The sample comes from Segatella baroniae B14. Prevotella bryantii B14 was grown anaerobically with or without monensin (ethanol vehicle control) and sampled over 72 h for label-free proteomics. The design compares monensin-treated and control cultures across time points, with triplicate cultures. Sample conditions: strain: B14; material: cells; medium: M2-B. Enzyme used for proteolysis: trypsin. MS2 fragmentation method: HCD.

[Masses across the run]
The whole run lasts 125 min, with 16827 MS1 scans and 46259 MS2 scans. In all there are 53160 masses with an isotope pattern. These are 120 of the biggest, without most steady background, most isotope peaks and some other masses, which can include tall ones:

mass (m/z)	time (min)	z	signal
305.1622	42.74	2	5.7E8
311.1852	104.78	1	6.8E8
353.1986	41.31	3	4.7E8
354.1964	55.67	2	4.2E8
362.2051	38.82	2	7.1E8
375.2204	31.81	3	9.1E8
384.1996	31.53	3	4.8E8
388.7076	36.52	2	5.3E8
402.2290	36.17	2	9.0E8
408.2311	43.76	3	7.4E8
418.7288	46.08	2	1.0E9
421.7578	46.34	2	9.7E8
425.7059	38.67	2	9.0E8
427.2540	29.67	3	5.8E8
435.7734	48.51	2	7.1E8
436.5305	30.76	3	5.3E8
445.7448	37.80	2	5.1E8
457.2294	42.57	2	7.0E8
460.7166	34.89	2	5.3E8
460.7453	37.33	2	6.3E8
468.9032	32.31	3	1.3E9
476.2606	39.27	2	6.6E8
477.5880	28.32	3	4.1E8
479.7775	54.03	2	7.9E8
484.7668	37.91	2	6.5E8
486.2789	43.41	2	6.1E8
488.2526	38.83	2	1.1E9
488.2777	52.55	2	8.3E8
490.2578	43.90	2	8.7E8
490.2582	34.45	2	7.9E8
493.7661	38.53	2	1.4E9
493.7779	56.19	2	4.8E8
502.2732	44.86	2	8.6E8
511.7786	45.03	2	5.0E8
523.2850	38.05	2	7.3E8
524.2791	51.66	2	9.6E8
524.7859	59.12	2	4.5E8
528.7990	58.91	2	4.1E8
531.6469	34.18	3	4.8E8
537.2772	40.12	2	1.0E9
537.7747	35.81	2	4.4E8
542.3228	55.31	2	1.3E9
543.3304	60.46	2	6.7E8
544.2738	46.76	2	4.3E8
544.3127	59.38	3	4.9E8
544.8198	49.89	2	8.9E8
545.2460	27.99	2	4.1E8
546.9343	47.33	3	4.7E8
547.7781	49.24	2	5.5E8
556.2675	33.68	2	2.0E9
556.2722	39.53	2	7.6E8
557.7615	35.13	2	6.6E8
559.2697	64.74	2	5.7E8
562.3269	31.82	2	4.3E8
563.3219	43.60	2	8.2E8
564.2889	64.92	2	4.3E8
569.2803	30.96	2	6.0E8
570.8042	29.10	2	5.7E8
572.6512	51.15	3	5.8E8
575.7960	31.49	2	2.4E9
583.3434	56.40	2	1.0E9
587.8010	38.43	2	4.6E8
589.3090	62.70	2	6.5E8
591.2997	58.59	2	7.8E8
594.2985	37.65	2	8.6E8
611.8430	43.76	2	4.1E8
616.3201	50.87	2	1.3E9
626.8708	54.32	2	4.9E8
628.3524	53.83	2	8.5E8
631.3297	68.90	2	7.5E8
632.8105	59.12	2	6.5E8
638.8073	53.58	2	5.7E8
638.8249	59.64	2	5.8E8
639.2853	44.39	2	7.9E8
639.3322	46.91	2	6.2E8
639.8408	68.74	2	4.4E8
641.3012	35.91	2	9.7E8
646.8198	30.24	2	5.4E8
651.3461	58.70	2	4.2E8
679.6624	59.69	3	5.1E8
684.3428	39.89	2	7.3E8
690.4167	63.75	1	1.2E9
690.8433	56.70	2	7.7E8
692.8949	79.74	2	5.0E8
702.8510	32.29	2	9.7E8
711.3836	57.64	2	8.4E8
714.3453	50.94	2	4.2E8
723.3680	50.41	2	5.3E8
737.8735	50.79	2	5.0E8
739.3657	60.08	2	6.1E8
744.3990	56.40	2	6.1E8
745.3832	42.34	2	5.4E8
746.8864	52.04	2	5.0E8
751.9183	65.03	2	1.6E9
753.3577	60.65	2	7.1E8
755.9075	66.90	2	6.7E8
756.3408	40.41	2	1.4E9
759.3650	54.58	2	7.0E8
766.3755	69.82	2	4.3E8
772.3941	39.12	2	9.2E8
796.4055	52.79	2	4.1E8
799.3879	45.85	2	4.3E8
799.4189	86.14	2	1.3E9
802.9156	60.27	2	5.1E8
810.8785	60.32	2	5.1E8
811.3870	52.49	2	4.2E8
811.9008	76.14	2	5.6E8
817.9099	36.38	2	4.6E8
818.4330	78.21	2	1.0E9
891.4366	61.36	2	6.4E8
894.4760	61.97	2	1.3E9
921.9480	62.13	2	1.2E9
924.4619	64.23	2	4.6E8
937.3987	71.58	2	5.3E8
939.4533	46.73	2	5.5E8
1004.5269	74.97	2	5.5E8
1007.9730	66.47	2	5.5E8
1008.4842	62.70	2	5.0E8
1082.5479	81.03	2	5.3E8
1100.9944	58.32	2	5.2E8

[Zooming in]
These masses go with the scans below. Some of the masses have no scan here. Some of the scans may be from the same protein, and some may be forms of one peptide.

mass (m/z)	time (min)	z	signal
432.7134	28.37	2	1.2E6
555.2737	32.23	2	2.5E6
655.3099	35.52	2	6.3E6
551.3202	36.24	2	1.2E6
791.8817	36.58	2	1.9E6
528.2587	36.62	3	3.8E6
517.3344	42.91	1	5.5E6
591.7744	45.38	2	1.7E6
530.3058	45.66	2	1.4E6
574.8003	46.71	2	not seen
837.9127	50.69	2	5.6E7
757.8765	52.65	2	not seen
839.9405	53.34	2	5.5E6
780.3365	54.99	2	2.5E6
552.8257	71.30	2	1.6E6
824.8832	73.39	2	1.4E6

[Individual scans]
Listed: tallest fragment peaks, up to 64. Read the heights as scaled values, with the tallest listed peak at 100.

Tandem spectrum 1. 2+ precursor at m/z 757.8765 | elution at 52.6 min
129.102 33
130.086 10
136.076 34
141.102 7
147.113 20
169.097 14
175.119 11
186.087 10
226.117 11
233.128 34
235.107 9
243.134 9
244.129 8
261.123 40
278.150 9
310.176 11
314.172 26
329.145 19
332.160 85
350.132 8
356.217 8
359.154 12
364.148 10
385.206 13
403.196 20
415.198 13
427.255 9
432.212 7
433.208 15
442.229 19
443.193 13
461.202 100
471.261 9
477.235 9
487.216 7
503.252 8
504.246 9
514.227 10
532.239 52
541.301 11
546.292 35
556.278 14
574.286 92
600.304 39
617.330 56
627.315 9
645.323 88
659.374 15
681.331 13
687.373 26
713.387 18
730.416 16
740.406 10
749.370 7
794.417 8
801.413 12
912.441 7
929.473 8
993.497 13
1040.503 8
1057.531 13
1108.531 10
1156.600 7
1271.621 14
Peak identities:
- y1, 147.113
- y2, 310.176
- y7, 801.413
- y8, 929.473
- y9, 1057.531
- y10, 1156.600
- y11, 1271.621
- b2, 244.129
- b3, 359.154
- y1-H2O, 129.102
- y1-NH3, 130.086
- y8-NH3, 912.441
- y9-NH3, 1040.503
- y11-H2O^2+, 627.315
- b2-H2O, 226.117
- p-NH3^2+, 749.370
- imm. Y, 136.076
Hits:
#1 DKDVQQSFGSLYK, 90%
Source protein: Outer membrane protein beta-barrel domain-containing protein (PBR_0904, D8DVA4, Segatella baroniae)

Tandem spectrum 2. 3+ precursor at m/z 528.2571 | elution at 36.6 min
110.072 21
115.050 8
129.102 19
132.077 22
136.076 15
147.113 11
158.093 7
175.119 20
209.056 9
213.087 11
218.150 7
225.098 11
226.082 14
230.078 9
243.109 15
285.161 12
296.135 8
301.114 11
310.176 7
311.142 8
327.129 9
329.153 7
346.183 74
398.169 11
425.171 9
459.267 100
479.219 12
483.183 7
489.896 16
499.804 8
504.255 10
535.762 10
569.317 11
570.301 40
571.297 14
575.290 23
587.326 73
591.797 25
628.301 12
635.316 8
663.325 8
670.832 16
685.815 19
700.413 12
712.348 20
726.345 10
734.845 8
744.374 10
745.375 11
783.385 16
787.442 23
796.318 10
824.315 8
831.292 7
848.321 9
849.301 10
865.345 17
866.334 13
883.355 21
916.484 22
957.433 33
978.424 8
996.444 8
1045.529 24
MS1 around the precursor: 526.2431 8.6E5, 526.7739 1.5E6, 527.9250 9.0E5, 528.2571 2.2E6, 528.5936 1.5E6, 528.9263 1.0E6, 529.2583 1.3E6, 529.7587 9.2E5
Peak identities:
- y1, 175.119
- y3, 346.183
- y4, 459.267
- y5, 587.326
- y6, 700.413
- y7, 787.442
- y8, 916.484
- y9, 1045.529
- y10^2+, 591.797
- y11^2+, 635.316
- y12^2+, 670.832
- b2, 243.109
- b7, 796.318
- b8, 883.355
- b9, 996.444
- y1-NH3, 158.093
- y5-NH3, 570.301
- y13-NH3^2+, 726.345
- b2-H2O, 225.098
- b2-NH3, 226.082
- b3-H2O, 296.135
- b8-H2O, 865.345
- b8-NH3, 866.334
- b9-H2O, 978.424
- int. SHEE, 483.183
- imm. H, 110.072
Hits:
#1 NQASHEESLQLGNR, 99%
Source protein: Outer membrane protein beta-barrel domain-containing protein (PBR_0904, D8DVA4, Segatella baroniae)

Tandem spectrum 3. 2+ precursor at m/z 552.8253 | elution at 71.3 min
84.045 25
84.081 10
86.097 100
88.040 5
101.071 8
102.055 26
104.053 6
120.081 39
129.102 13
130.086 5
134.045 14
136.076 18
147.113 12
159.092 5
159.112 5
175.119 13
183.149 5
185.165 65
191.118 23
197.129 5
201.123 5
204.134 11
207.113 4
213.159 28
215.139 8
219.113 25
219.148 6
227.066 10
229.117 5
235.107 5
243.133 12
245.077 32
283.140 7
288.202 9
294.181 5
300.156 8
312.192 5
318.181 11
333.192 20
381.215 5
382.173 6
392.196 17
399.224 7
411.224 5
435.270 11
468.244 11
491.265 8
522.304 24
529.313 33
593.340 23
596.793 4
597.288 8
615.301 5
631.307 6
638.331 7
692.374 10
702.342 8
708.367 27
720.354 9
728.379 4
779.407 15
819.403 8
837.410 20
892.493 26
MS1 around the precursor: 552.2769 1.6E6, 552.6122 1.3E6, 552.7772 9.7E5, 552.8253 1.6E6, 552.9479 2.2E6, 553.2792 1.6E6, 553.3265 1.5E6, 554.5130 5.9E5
Peak identities:
- y1, 147.113
- y2, 333.192
- y4, 529.313
- y5, 692.374
- y6, 779.407
- y7, 892.493
- b2, 213.159
- y1-H2O, 129.102
- y1-NH3, 130.086
- a2, 185.165
- imm. K-NH3, 84.081
- imm. L/I, 86.097
- imm. Y, 136.076
- imm. W, 159.092
Hits:
#1 LVLSYPVWK, 99%
Source protein: Outer membrane protein beta-barrel domain-containing protein (PBR_0904, D8DVA4, Segatella baroniae)
Looks chimeric with: SPITSYAVEDASFLR, 3+, precursor 552.61. Ions: y1 175.119, y2 288.202, b4 399.224, y3 435.270, y4 522.304, y5 593.340, y6 708.367, b7 720.354, y7 837.410

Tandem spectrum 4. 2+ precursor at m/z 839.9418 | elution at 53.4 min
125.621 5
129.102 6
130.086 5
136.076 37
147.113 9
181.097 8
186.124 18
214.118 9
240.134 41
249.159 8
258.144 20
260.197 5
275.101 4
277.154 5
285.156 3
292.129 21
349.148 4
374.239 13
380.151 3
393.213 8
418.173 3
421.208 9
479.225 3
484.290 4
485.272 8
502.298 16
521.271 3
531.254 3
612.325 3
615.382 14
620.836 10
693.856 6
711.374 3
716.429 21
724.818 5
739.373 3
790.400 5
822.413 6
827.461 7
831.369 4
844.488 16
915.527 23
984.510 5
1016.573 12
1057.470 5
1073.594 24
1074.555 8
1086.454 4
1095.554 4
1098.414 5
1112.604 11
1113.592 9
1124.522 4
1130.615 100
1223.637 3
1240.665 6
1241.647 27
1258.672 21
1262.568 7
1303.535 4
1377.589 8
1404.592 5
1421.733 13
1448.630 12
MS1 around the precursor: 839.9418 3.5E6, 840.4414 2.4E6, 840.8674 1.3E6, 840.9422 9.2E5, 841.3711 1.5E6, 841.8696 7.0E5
Peak identities:
- y1, 147.113
- y2, 260.197
- y3, 374.239
- y4, 502.298
- y5, 615.382
- y6, 716.429
- y7, 844.488
- y8, 915.527
- y9, 1016.573
- y10, 1073.594
- y11, 1130.615
- y12, 1258.672
- y13, 1421.733
- y13^2+, 711.374
- b3, 258.144
- b4, 421.208
- y1-H2O, 129.102
- y1-NH3, 130.086
- y4-H2O, 484.290
- y4-NH3, 485.272
- y7-NH3, 827.461
- y11-H2O, 1112.604
- y11-NH3, 1113.592
- y12-H2O, 1240.665
- y12-NH3, 1241.647
- y12-H2O^2+, 620.836
- b3-H2O, 240.134
- b5-H2O, 531.254
- a4, 393.213
- int. IY-CO, 249.159
- int. IY, 277.154
- int. YQ, 292.129
- int. YQG, 349.148
- imm. Y, 136.076
Hits:
#1 GSIYQGGTAQTLQNIK, 99%
Source protein: Outer membrane protein beta-barrel domain-containing protein (PBR_0904, D8DVA4, Segatella baroniae)

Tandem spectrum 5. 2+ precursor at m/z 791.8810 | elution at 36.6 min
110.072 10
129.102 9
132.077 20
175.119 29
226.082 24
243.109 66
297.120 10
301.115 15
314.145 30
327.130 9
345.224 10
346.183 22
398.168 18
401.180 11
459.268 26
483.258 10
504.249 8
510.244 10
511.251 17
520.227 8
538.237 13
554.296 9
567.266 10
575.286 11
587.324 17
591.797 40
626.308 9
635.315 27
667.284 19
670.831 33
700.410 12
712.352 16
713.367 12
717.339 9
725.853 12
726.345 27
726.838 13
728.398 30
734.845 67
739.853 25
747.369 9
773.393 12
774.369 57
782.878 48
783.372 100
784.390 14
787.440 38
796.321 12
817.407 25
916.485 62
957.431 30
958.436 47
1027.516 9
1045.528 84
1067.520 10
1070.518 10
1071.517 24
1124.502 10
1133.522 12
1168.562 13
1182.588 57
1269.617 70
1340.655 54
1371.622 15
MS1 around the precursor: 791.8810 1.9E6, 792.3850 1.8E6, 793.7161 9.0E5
Same neutral mass as scan 2, in a different charge state and at about the same time. Shared peaks include scan 2's y5, y6, y7, y8, y9, y10^2+, y11^2+ and y12^2+.
Peak identities:
- y1, 175.119
- y3, 346.183
- y4, 459.268
- y5, 587.324
- y6, 700.410
- y7, 787.440
- y8, 916.485
- y9, 1045.528
- y10, 1182.588
- y10^2+, 591.797
- y11, 1269.617
- y11^2+, 635.315
- y12, 1340.655
- y12^2+, 670.831
- b2, 243.109
- b3, 314.145
- b4, 401.180
- b5, 538.237
- b6, 667.284
- b7, 796.321
- b10, 1124.502
- y9-H2O, 1027.516
- y11-H2O^2+, 626.308
- y13-H2O^2+, 725.853
- y13-NH3^2+, 726.345
- b2-NH3, 226.082
- b3-NH3, 297.120
- b5-H2O, 520.227
- a5, 510.244
- p-H2O^2+, 782.878
- p-NH3^2+, 783.372
- imm. H, 110.072
Hits:
#1 NQASHEESLQLGNR, 99%
Source protein: Outer membrane protein beta-barrel domain-containing protein (PBR_0904, D8DVA4, Segatella baroniae)

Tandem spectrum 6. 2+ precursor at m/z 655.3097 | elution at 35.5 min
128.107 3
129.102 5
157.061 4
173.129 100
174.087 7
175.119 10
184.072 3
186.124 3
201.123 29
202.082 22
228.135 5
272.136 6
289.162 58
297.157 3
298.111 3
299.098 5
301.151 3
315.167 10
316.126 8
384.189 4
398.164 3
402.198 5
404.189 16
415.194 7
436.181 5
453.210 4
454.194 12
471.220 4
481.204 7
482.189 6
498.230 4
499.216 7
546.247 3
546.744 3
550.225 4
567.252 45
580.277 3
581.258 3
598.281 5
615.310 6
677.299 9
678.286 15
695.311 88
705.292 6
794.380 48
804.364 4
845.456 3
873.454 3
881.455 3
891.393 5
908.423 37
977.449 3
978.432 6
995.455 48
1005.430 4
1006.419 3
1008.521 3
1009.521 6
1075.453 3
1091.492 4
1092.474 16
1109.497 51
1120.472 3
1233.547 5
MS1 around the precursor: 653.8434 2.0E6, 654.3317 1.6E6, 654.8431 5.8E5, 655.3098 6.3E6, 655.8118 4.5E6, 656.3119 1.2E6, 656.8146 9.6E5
Peak identities:
- y1, 175.119
- y2, 289.162
- y3, 404.189
- y4, 567.252
- y5, 695.311
- y6, 794.380
- y7, 908.423
- y8, 995.455
- y8^2+, 498.230
- y9, 1109.497
- b2, 201.123
- b3, 315.167
- b4, 402.198
- b6, 615.310
- y2-NH3, 272.136
- y4-NH3, 550.225
- y5-H2O, 677.299
- y5-NH3, 678.286
- y7-NH3, 891.393
- y8-H2O, 977.449
- y8-NH3, 978.432
- y9-H2O, 1091.492
- y9-NH3, 1092.474
- y9-H2O^2+, 546.247
- y9-NH3^2+, 546.744
- b3-H2O, 297.157
- b4-H2O, 384.189
- b5-NH3, 499.216
- b6-NH3, 598.281
- a2, 173.129
- int. NS-CO, 174.087
- int. NS-H2O, 184.072
- int. NS, 202.082
- int. LN, 228.135
- int. SNV, 301.151
- int. NSN, 316.126
- int. NSNV, 415.194
Hits:
#1 SLNSNVQYDNR, 99%
Source protein: Outer membrane protein beta-barrel domain-containing protein (PBR_0904, D8DVA4, Segatella baroniae)

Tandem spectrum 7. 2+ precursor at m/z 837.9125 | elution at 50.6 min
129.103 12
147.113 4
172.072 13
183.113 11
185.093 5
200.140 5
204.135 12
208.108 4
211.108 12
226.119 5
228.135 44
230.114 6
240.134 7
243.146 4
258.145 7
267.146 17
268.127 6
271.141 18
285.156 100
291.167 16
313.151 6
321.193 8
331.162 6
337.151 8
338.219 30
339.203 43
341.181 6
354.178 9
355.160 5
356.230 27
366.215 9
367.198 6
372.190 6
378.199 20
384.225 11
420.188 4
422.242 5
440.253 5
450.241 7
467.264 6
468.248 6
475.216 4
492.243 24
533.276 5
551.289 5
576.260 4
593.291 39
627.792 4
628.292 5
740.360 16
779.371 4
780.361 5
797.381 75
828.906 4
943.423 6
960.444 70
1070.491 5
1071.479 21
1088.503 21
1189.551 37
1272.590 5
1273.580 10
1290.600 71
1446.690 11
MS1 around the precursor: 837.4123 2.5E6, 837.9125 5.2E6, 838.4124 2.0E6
Peak identities: no assignments
Hits: none found

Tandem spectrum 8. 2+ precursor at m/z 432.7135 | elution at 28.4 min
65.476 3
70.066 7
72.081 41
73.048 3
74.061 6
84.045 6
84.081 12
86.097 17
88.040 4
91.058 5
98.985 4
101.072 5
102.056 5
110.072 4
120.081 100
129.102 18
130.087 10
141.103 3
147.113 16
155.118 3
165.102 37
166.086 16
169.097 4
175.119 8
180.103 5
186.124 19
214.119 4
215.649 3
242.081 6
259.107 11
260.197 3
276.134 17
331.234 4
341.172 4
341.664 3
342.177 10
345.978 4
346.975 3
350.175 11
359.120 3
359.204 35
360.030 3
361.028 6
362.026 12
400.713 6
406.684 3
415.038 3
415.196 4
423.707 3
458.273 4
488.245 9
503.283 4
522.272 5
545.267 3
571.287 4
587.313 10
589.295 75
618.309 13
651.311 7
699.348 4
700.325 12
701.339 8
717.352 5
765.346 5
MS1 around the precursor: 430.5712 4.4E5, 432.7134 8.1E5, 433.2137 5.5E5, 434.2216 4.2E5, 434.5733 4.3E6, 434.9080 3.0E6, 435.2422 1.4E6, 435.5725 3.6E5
Peak identities:
- y1, 175.119
- y3, 359.204
- y4, 488.245
- y5, 589.295
- y6, 717.352
- b2, 276.134
- y3-NH3, 342.177
- y5-H2O, 571.287
- y6-H2O, 699.348
- y6-NH3, 700.325
- y6-H2O^2+, 350.175
- b2-NH3, 259.107
- p-H2O^2+, 423.707
- imm. P, 70.066
- imm. T, 74.061
- imm. E-H2O, 84.045
- imm. Q, 101.072
- imm. E, 102.056
- imm. F, 120.081
Hits:
#1 FQTEPSR, 90%
Source protein: Outer membrane protein beta-barrel domain-containing protein (PBR_0904, D8DVA4, Segatella baroniae)

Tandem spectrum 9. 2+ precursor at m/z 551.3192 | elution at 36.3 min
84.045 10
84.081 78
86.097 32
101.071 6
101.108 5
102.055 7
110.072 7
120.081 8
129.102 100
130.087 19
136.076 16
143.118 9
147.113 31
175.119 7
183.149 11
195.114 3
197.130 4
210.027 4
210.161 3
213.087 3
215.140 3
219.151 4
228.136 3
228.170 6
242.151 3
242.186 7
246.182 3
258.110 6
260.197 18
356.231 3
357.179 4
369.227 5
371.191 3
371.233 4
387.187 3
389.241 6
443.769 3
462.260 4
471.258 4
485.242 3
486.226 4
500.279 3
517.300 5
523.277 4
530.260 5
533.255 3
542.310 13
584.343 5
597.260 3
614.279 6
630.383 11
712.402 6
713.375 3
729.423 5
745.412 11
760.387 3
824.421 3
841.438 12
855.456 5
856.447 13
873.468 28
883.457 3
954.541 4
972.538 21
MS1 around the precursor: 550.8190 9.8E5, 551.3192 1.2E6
Peak identities:
- y1, 147.113
- y2, 260.197
- y3, 389.241
- y4, 517.300
- y5, 630.383
- y6, 745.412
- y7, 873.468
- y8, 972.538
- b2, 228.170
- b3, 356.231
- b4, 471.258
- b5, 584.343
- b6, 712.402
- b7, 841.438
- y1-H2O, 129.102
- y1-NH3, 130.087
- y2-H2O, 242.186
- y3-H2O, 371.233
- y4-NH3, 500.279
- y7-H2O, 855.456
- y7-NH3, 856.447
- b2-H2O, 210.161
- b7-NH3, 824.421
- a1, 101.108
- p-NH3^2+, 542.310
- int. VQ, 228.136
- int. IQ, 242.151
- int. QE, 258.110
- int. QDI, 357.179
- int. IQE, 371.191
- imm. E-H2O, 84.045
- imm. K-NH3, 84.081
- imm. L/I, 86.097
- imm. Q, 101.071
- imm. E, 102.055
Hits:
#1 KVQDIQELK with an M+1 precursor, 99%
Source protein: Outer membrane protein beta-barrel domain-containing protein (PBR_0904, D8DVA4, Segatella baroniae)

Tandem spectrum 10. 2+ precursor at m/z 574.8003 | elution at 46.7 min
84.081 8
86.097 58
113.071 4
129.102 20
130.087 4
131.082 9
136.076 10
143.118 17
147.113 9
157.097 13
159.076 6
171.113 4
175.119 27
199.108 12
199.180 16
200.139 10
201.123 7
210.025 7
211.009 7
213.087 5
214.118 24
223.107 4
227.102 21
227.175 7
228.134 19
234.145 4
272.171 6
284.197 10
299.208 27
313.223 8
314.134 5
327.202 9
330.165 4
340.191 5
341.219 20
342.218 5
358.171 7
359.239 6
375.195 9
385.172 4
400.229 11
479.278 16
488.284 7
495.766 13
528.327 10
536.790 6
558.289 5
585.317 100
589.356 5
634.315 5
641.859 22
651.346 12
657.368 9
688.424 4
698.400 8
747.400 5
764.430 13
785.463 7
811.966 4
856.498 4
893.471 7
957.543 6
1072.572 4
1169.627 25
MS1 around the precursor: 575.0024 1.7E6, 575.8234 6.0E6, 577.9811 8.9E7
Peak identities:
- y1, 147.113
- y3, 375.195
- y4, 488.284
- y5, 651.346
- y6, 764.430
- y7, 893.471
- y8^2+, 495.766
- b2, 159.076
- b4, 385.172
- y1-H2O, 129.102
- y1-NH3, 130.087
- y3-NH3, 358.171
- y5-NH3, 634.315
- y6-NH3, 747.400
- a2, 131.082
- a3, 228.134
- imm. K-NH3, 84.081
- imm. L/I, 86.097
- imm. Y, 136.076
Hits:
#1 GTPEIYINNK, 99%
Source protein: Outer membrane protein beta-barrel domain-containing protein (PBR_0904, D8DVA4, Segatella baroniae)

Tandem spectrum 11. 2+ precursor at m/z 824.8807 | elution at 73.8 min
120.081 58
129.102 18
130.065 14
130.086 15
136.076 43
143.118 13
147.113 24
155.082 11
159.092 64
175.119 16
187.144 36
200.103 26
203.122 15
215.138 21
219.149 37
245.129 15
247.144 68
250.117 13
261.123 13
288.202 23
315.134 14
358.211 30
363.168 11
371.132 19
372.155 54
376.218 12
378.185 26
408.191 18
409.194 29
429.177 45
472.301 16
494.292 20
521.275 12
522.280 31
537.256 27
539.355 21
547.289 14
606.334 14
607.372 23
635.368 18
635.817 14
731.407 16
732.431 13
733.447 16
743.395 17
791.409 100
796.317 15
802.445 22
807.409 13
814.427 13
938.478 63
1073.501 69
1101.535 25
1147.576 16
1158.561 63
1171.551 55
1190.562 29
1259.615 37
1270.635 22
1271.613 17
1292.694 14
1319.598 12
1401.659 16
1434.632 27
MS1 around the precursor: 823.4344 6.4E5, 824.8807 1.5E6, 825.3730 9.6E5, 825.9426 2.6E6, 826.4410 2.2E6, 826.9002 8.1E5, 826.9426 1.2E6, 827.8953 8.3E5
Peak identities:
- y1, 175.119
- y7, 791.409
- y8, 938.478
- y9, 1101.535
- y10, 1158.561
- y11, 1259.615
- b3-H2O, 371.132
- int. YFP, 408.191
- imm. F, 120.081
- imm. Y, 136.076
- imm. W, 159.092
Hits:
#1 DSWTGYFPVTTMSR with an M+1 precursor, 90%
Source protein: Outer membrane protein beta-barrel domain-containing protein (PBR_0904, D8DVA4, Segatella baroniae)

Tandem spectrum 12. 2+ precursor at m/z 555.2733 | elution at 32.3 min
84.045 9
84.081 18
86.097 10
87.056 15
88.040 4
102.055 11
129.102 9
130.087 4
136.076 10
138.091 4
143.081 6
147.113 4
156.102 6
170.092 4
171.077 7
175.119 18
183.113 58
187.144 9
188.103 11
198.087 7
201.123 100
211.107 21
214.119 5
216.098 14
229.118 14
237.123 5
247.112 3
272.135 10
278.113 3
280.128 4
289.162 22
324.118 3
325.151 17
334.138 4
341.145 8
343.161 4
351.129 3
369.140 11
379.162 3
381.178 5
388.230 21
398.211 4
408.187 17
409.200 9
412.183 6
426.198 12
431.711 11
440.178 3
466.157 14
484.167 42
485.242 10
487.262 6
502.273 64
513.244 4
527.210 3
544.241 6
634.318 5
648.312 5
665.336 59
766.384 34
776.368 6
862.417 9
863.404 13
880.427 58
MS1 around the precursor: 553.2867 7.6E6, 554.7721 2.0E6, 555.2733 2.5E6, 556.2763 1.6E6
Peak identities:
- y1, 175.119
- y2, 289.162
- y3, 388.230
- y4, 502.273
- y5, 665.336
- y6, 766.384
- y7, 880.427
- b2, 229.118
- b3, 343.161
- y2-NH3, 272.135
- y4-NH3, 485.242
- y5-NH3, 648.312
- y7-H2O, 862.417
- y7-NH3, 863.404
- y7-H2O^2+, 431.711
- b2-H2O, 211.107
- b3-H2O, 325.151
- b4-H2O, 426.198
- a1, 102.055
- a2, 201.123
- int. NT-CO, 188.103
- int. NT-H2O, 198.087
- int. VN, 214.119
- int. NT, 216.098
- int. YN, 278.113
- int. NTY, 379.162
- imm. E-H2O, 84.045
- imm. N, 87.056
- imm. Y, 136.076
Hits:
#1 EVNTYNVNR with an M+1 precursor, 99%
Source protein: Outer membrane protein beta-barrel domain-containing protein (PBR_0904, D8DVA4, Segatella baroniae)

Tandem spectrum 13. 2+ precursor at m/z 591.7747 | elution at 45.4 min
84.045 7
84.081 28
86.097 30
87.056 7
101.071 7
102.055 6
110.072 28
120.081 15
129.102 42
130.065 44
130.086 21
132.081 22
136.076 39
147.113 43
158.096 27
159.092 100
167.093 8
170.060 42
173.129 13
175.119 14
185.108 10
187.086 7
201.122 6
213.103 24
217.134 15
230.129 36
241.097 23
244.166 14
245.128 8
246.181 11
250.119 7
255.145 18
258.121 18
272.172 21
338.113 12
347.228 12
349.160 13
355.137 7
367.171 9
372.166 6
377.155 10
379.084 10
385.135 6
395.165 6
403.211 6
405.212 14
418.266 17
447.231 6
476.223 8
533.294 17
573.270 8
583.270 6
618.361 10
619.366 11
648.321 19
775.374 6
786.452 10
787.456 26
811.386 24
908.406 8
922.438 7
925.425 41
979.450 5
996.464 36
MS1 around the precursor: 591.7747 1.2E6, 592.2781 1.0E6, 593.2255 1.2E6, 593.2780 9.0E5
Peak identities:
- y1, 147.113
- y2, 246.181
- y3, 347.228
- y4, 418.266
- y5, 533.294
- y6, 648.321
- y7, 811.386
- y8, 925.425
- y9, 996.464
- b2, 258.121
- b3, 372.166
- y1-H2O, 129.102
- y1-NH3, 130.086
- y8-NH3, 908.406
- b3-NH3, 355.137
- a2, 230.129
- int. TV-CO, 173.129
- int. TV, 201.122
- imm. K-NH3, 84.081
- imm. N, 87.056
- imm. Y, 136.076
- imm. W, 159.092
Hits:
#1 WANYDDATVK, 99%
Source protein: Outer membrane protein beta-barrel domain-containing protein (PBR_0904, D8DVA4, Segatella baroniae)

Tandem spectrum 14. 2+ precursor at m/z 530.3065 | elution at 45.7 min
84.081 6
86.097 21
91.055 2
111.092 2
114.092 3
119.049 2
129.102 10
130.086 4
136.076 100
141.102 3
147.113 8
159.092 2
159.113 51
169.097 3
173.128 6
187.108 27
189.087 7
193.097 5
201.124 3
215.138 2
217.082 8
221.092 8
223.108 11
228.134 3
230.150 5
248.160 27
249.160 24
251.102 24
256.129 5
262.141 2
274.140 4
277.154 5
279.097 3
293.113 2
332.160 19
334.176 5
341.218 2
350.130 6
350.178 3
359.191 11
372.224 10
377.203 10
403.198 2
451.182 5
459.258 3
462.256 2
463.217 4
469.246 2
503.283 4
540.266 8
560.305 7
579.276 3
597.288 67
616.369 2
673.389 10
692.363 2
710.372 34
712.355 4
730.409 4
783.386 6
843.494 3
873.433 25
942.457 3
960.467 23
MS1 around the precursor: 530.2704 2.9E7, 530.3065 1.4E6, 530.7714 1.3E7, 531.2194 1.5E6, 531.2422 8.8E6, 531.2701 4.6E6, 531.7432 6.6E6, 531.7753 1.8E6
Peak identities:
- y1, 147.113
- y4, 372.224
- y5, 459.258
- y6, 560.305
- y7, 673.389
- b2, 187.108
- b3, 274.140
- y1-H2O, 129.102
- y1-NH3, 130.086
- y2-NH3, 201.124
- b2-H2O, 169.097
- b3-H2O, 256.129
- a2, 159.113
- imm. K-NH3, 84.081
- imm. L/I, 86.097
Hits:
#1 SVSIITSPGAK, 99%
Source protein: Outer membrane protein beta-barrel domain-containing protein (PBR_0904, D8DVA4, Segatella baroniae)
Looks chimeric with: VSYIGYETK, 2+, precursor 530.27. Ions: y2 248.160, y3 377.203, y4 540.266, y5 597.288, y6 710.372, y7 873.433, y8 960.467

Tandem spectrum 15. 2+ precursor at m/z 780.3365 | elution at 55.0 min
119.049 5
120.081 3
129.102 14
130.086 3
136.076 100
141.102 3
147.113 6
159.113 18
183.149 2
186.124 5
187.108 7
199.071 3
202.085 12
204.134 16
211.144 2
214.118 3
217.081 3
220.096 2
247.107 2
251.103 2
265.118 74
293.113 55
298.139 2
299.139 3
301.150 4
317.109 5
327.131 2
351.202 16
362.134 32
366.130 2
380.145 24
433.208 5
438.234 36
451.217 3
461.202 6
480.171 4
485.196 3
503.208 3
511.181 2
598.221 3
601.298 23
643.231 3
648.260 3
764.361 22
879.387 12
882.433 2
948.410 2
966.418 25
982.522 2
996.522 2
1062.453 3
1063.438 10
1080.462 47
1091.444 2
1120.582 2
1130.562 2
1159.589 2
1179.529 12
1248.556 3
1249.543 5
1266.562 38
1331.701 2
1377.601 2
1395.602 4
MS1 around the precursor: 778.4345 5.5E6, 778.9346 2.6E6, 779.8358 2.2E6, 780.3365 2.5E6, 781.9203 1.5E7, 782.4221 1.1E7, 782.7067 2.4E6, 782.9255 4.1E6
Peak identities:
- y1, 147.113
- y2, 204.134
- y3, 351.202
- y4, 438.234
- y5, 601.298
- y6, 764.361
- y7, 879.387
- y8, 966.418
- y9, 1080.462
- y10, 1179.529
- y11, 1266.562
- y12, 1395.602
- b2, 293.113
- b3, 380.145
- y1-H2O, 129.102
- y1-NH3, 130.086
- y2-H2O, 186.124
- y2-NH3, 187.108
- y8-H2O, 948.410
- y9-H2O, 1062.453
- y9-NH3, 1063.438
- y11-H2O, 1248.556
- y11-NH3, 1249.543
- y12-H2O, 1377.601
- b3-H2O, 362.134
- b4-H2O, 461.202
- a2, 265.118
- int. ES-H2O, 199.071
- int. VN, 214.118
- int. ES, 217.081
- int. YS, 251.103
- int. YY-CO, 299.139
- int. SVN, 301.150
- int. NSD, 317.109
- int. YY, 327.131
- int. SDY, 366.130
- int. NSDY, 480.171
- imm. F, 120.081
- imm. Y, 136.076
Hits:
#1 YESVNSDYYSFGK with an M+1 precursor, 99%
Source protein: Outer membrane protein beta-barrel domain-containing protein (PBR_0904, D8DVA4, Segatella baroniae)

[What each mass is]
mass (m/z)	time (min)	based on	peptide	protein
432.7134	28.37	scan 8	FQTEPSR	Outer membrane protein beta-barrel domain-containing protein (D8DVA4)
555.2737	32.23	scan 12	EVNTYNVNR with an M+1 precursor	Outer membrane protein beta-barrel domain-containing protein (D8DVA4)
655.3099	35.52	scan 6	SLNSNVQYDNR	Outer membrane protein beta-barrel domain-containing protein (D8DVA4)
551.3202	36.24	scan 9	KVQDIQELK with an M+1 precursor	Outer membrane protein beta-barrel domain-containing protein (D8DVA4)
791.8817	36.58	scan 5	NQASHEESLQLGNR	Outer membrane protein beta-barrel domain-containing protein (D8DVA4)
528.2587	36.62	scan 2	NQASHEESLQLGNR	Outer membrane protein beta-barrel domain-containing protein (D8DVA4)
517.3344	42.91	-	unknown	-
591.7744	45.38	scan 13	WANYDDATVK	Outer membrane protein beta-barrel domain-containing protein (D8DVA4)
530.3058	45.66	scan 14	SVSIITSPGAK	Outer membrane protein beta-barrel domain-containing protein (D8DVA4)
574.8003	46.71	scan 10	GTPEIYINNK	Outer membrane protein beta-barrel domain-containing protein (D8DVA4)
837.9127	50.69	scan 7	unknown	-
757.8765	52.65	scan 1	DKDVQQSFGSLYK	Outer membrane protein beta-barrel domain-containing protein (D8DVA4)
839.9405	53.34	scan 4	GSIYQGGTAQTLQNIK	Outer membrane protein beta-barrel domain-containing protein (D8DVA4)
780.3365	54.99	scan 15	YESVNSDYYSFGK with an M+1 precursor	Outer membrane protein beta-barrel domain-containing protein (D8DVA4)
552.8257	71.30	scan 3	LVLSYPVWK	Outer membrane protein beta-barrel domain-containing protein (D8DVA4)
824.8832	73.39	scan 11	DSWTGYFPVTTMSR with an M+1 precursor	Outer membrane protein beta-barrel domain-containing protein (D8DVA4)

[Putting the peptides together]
- Scans 1, 2, 3, 4, 5, 6, 8, 9, 10, 11, 12, 13, 14 and 15: 13 peptides of Outer membrane protein beta-barrel domain-containing protein (PBR_0904, D8DVA4, Segatella baroniae). These scans cover residues 154-172, 181-191, 226-235, 310-325, 377-399, 407-415, 473-492, 527-537, 573-585 and 713-726 of its 763 residues.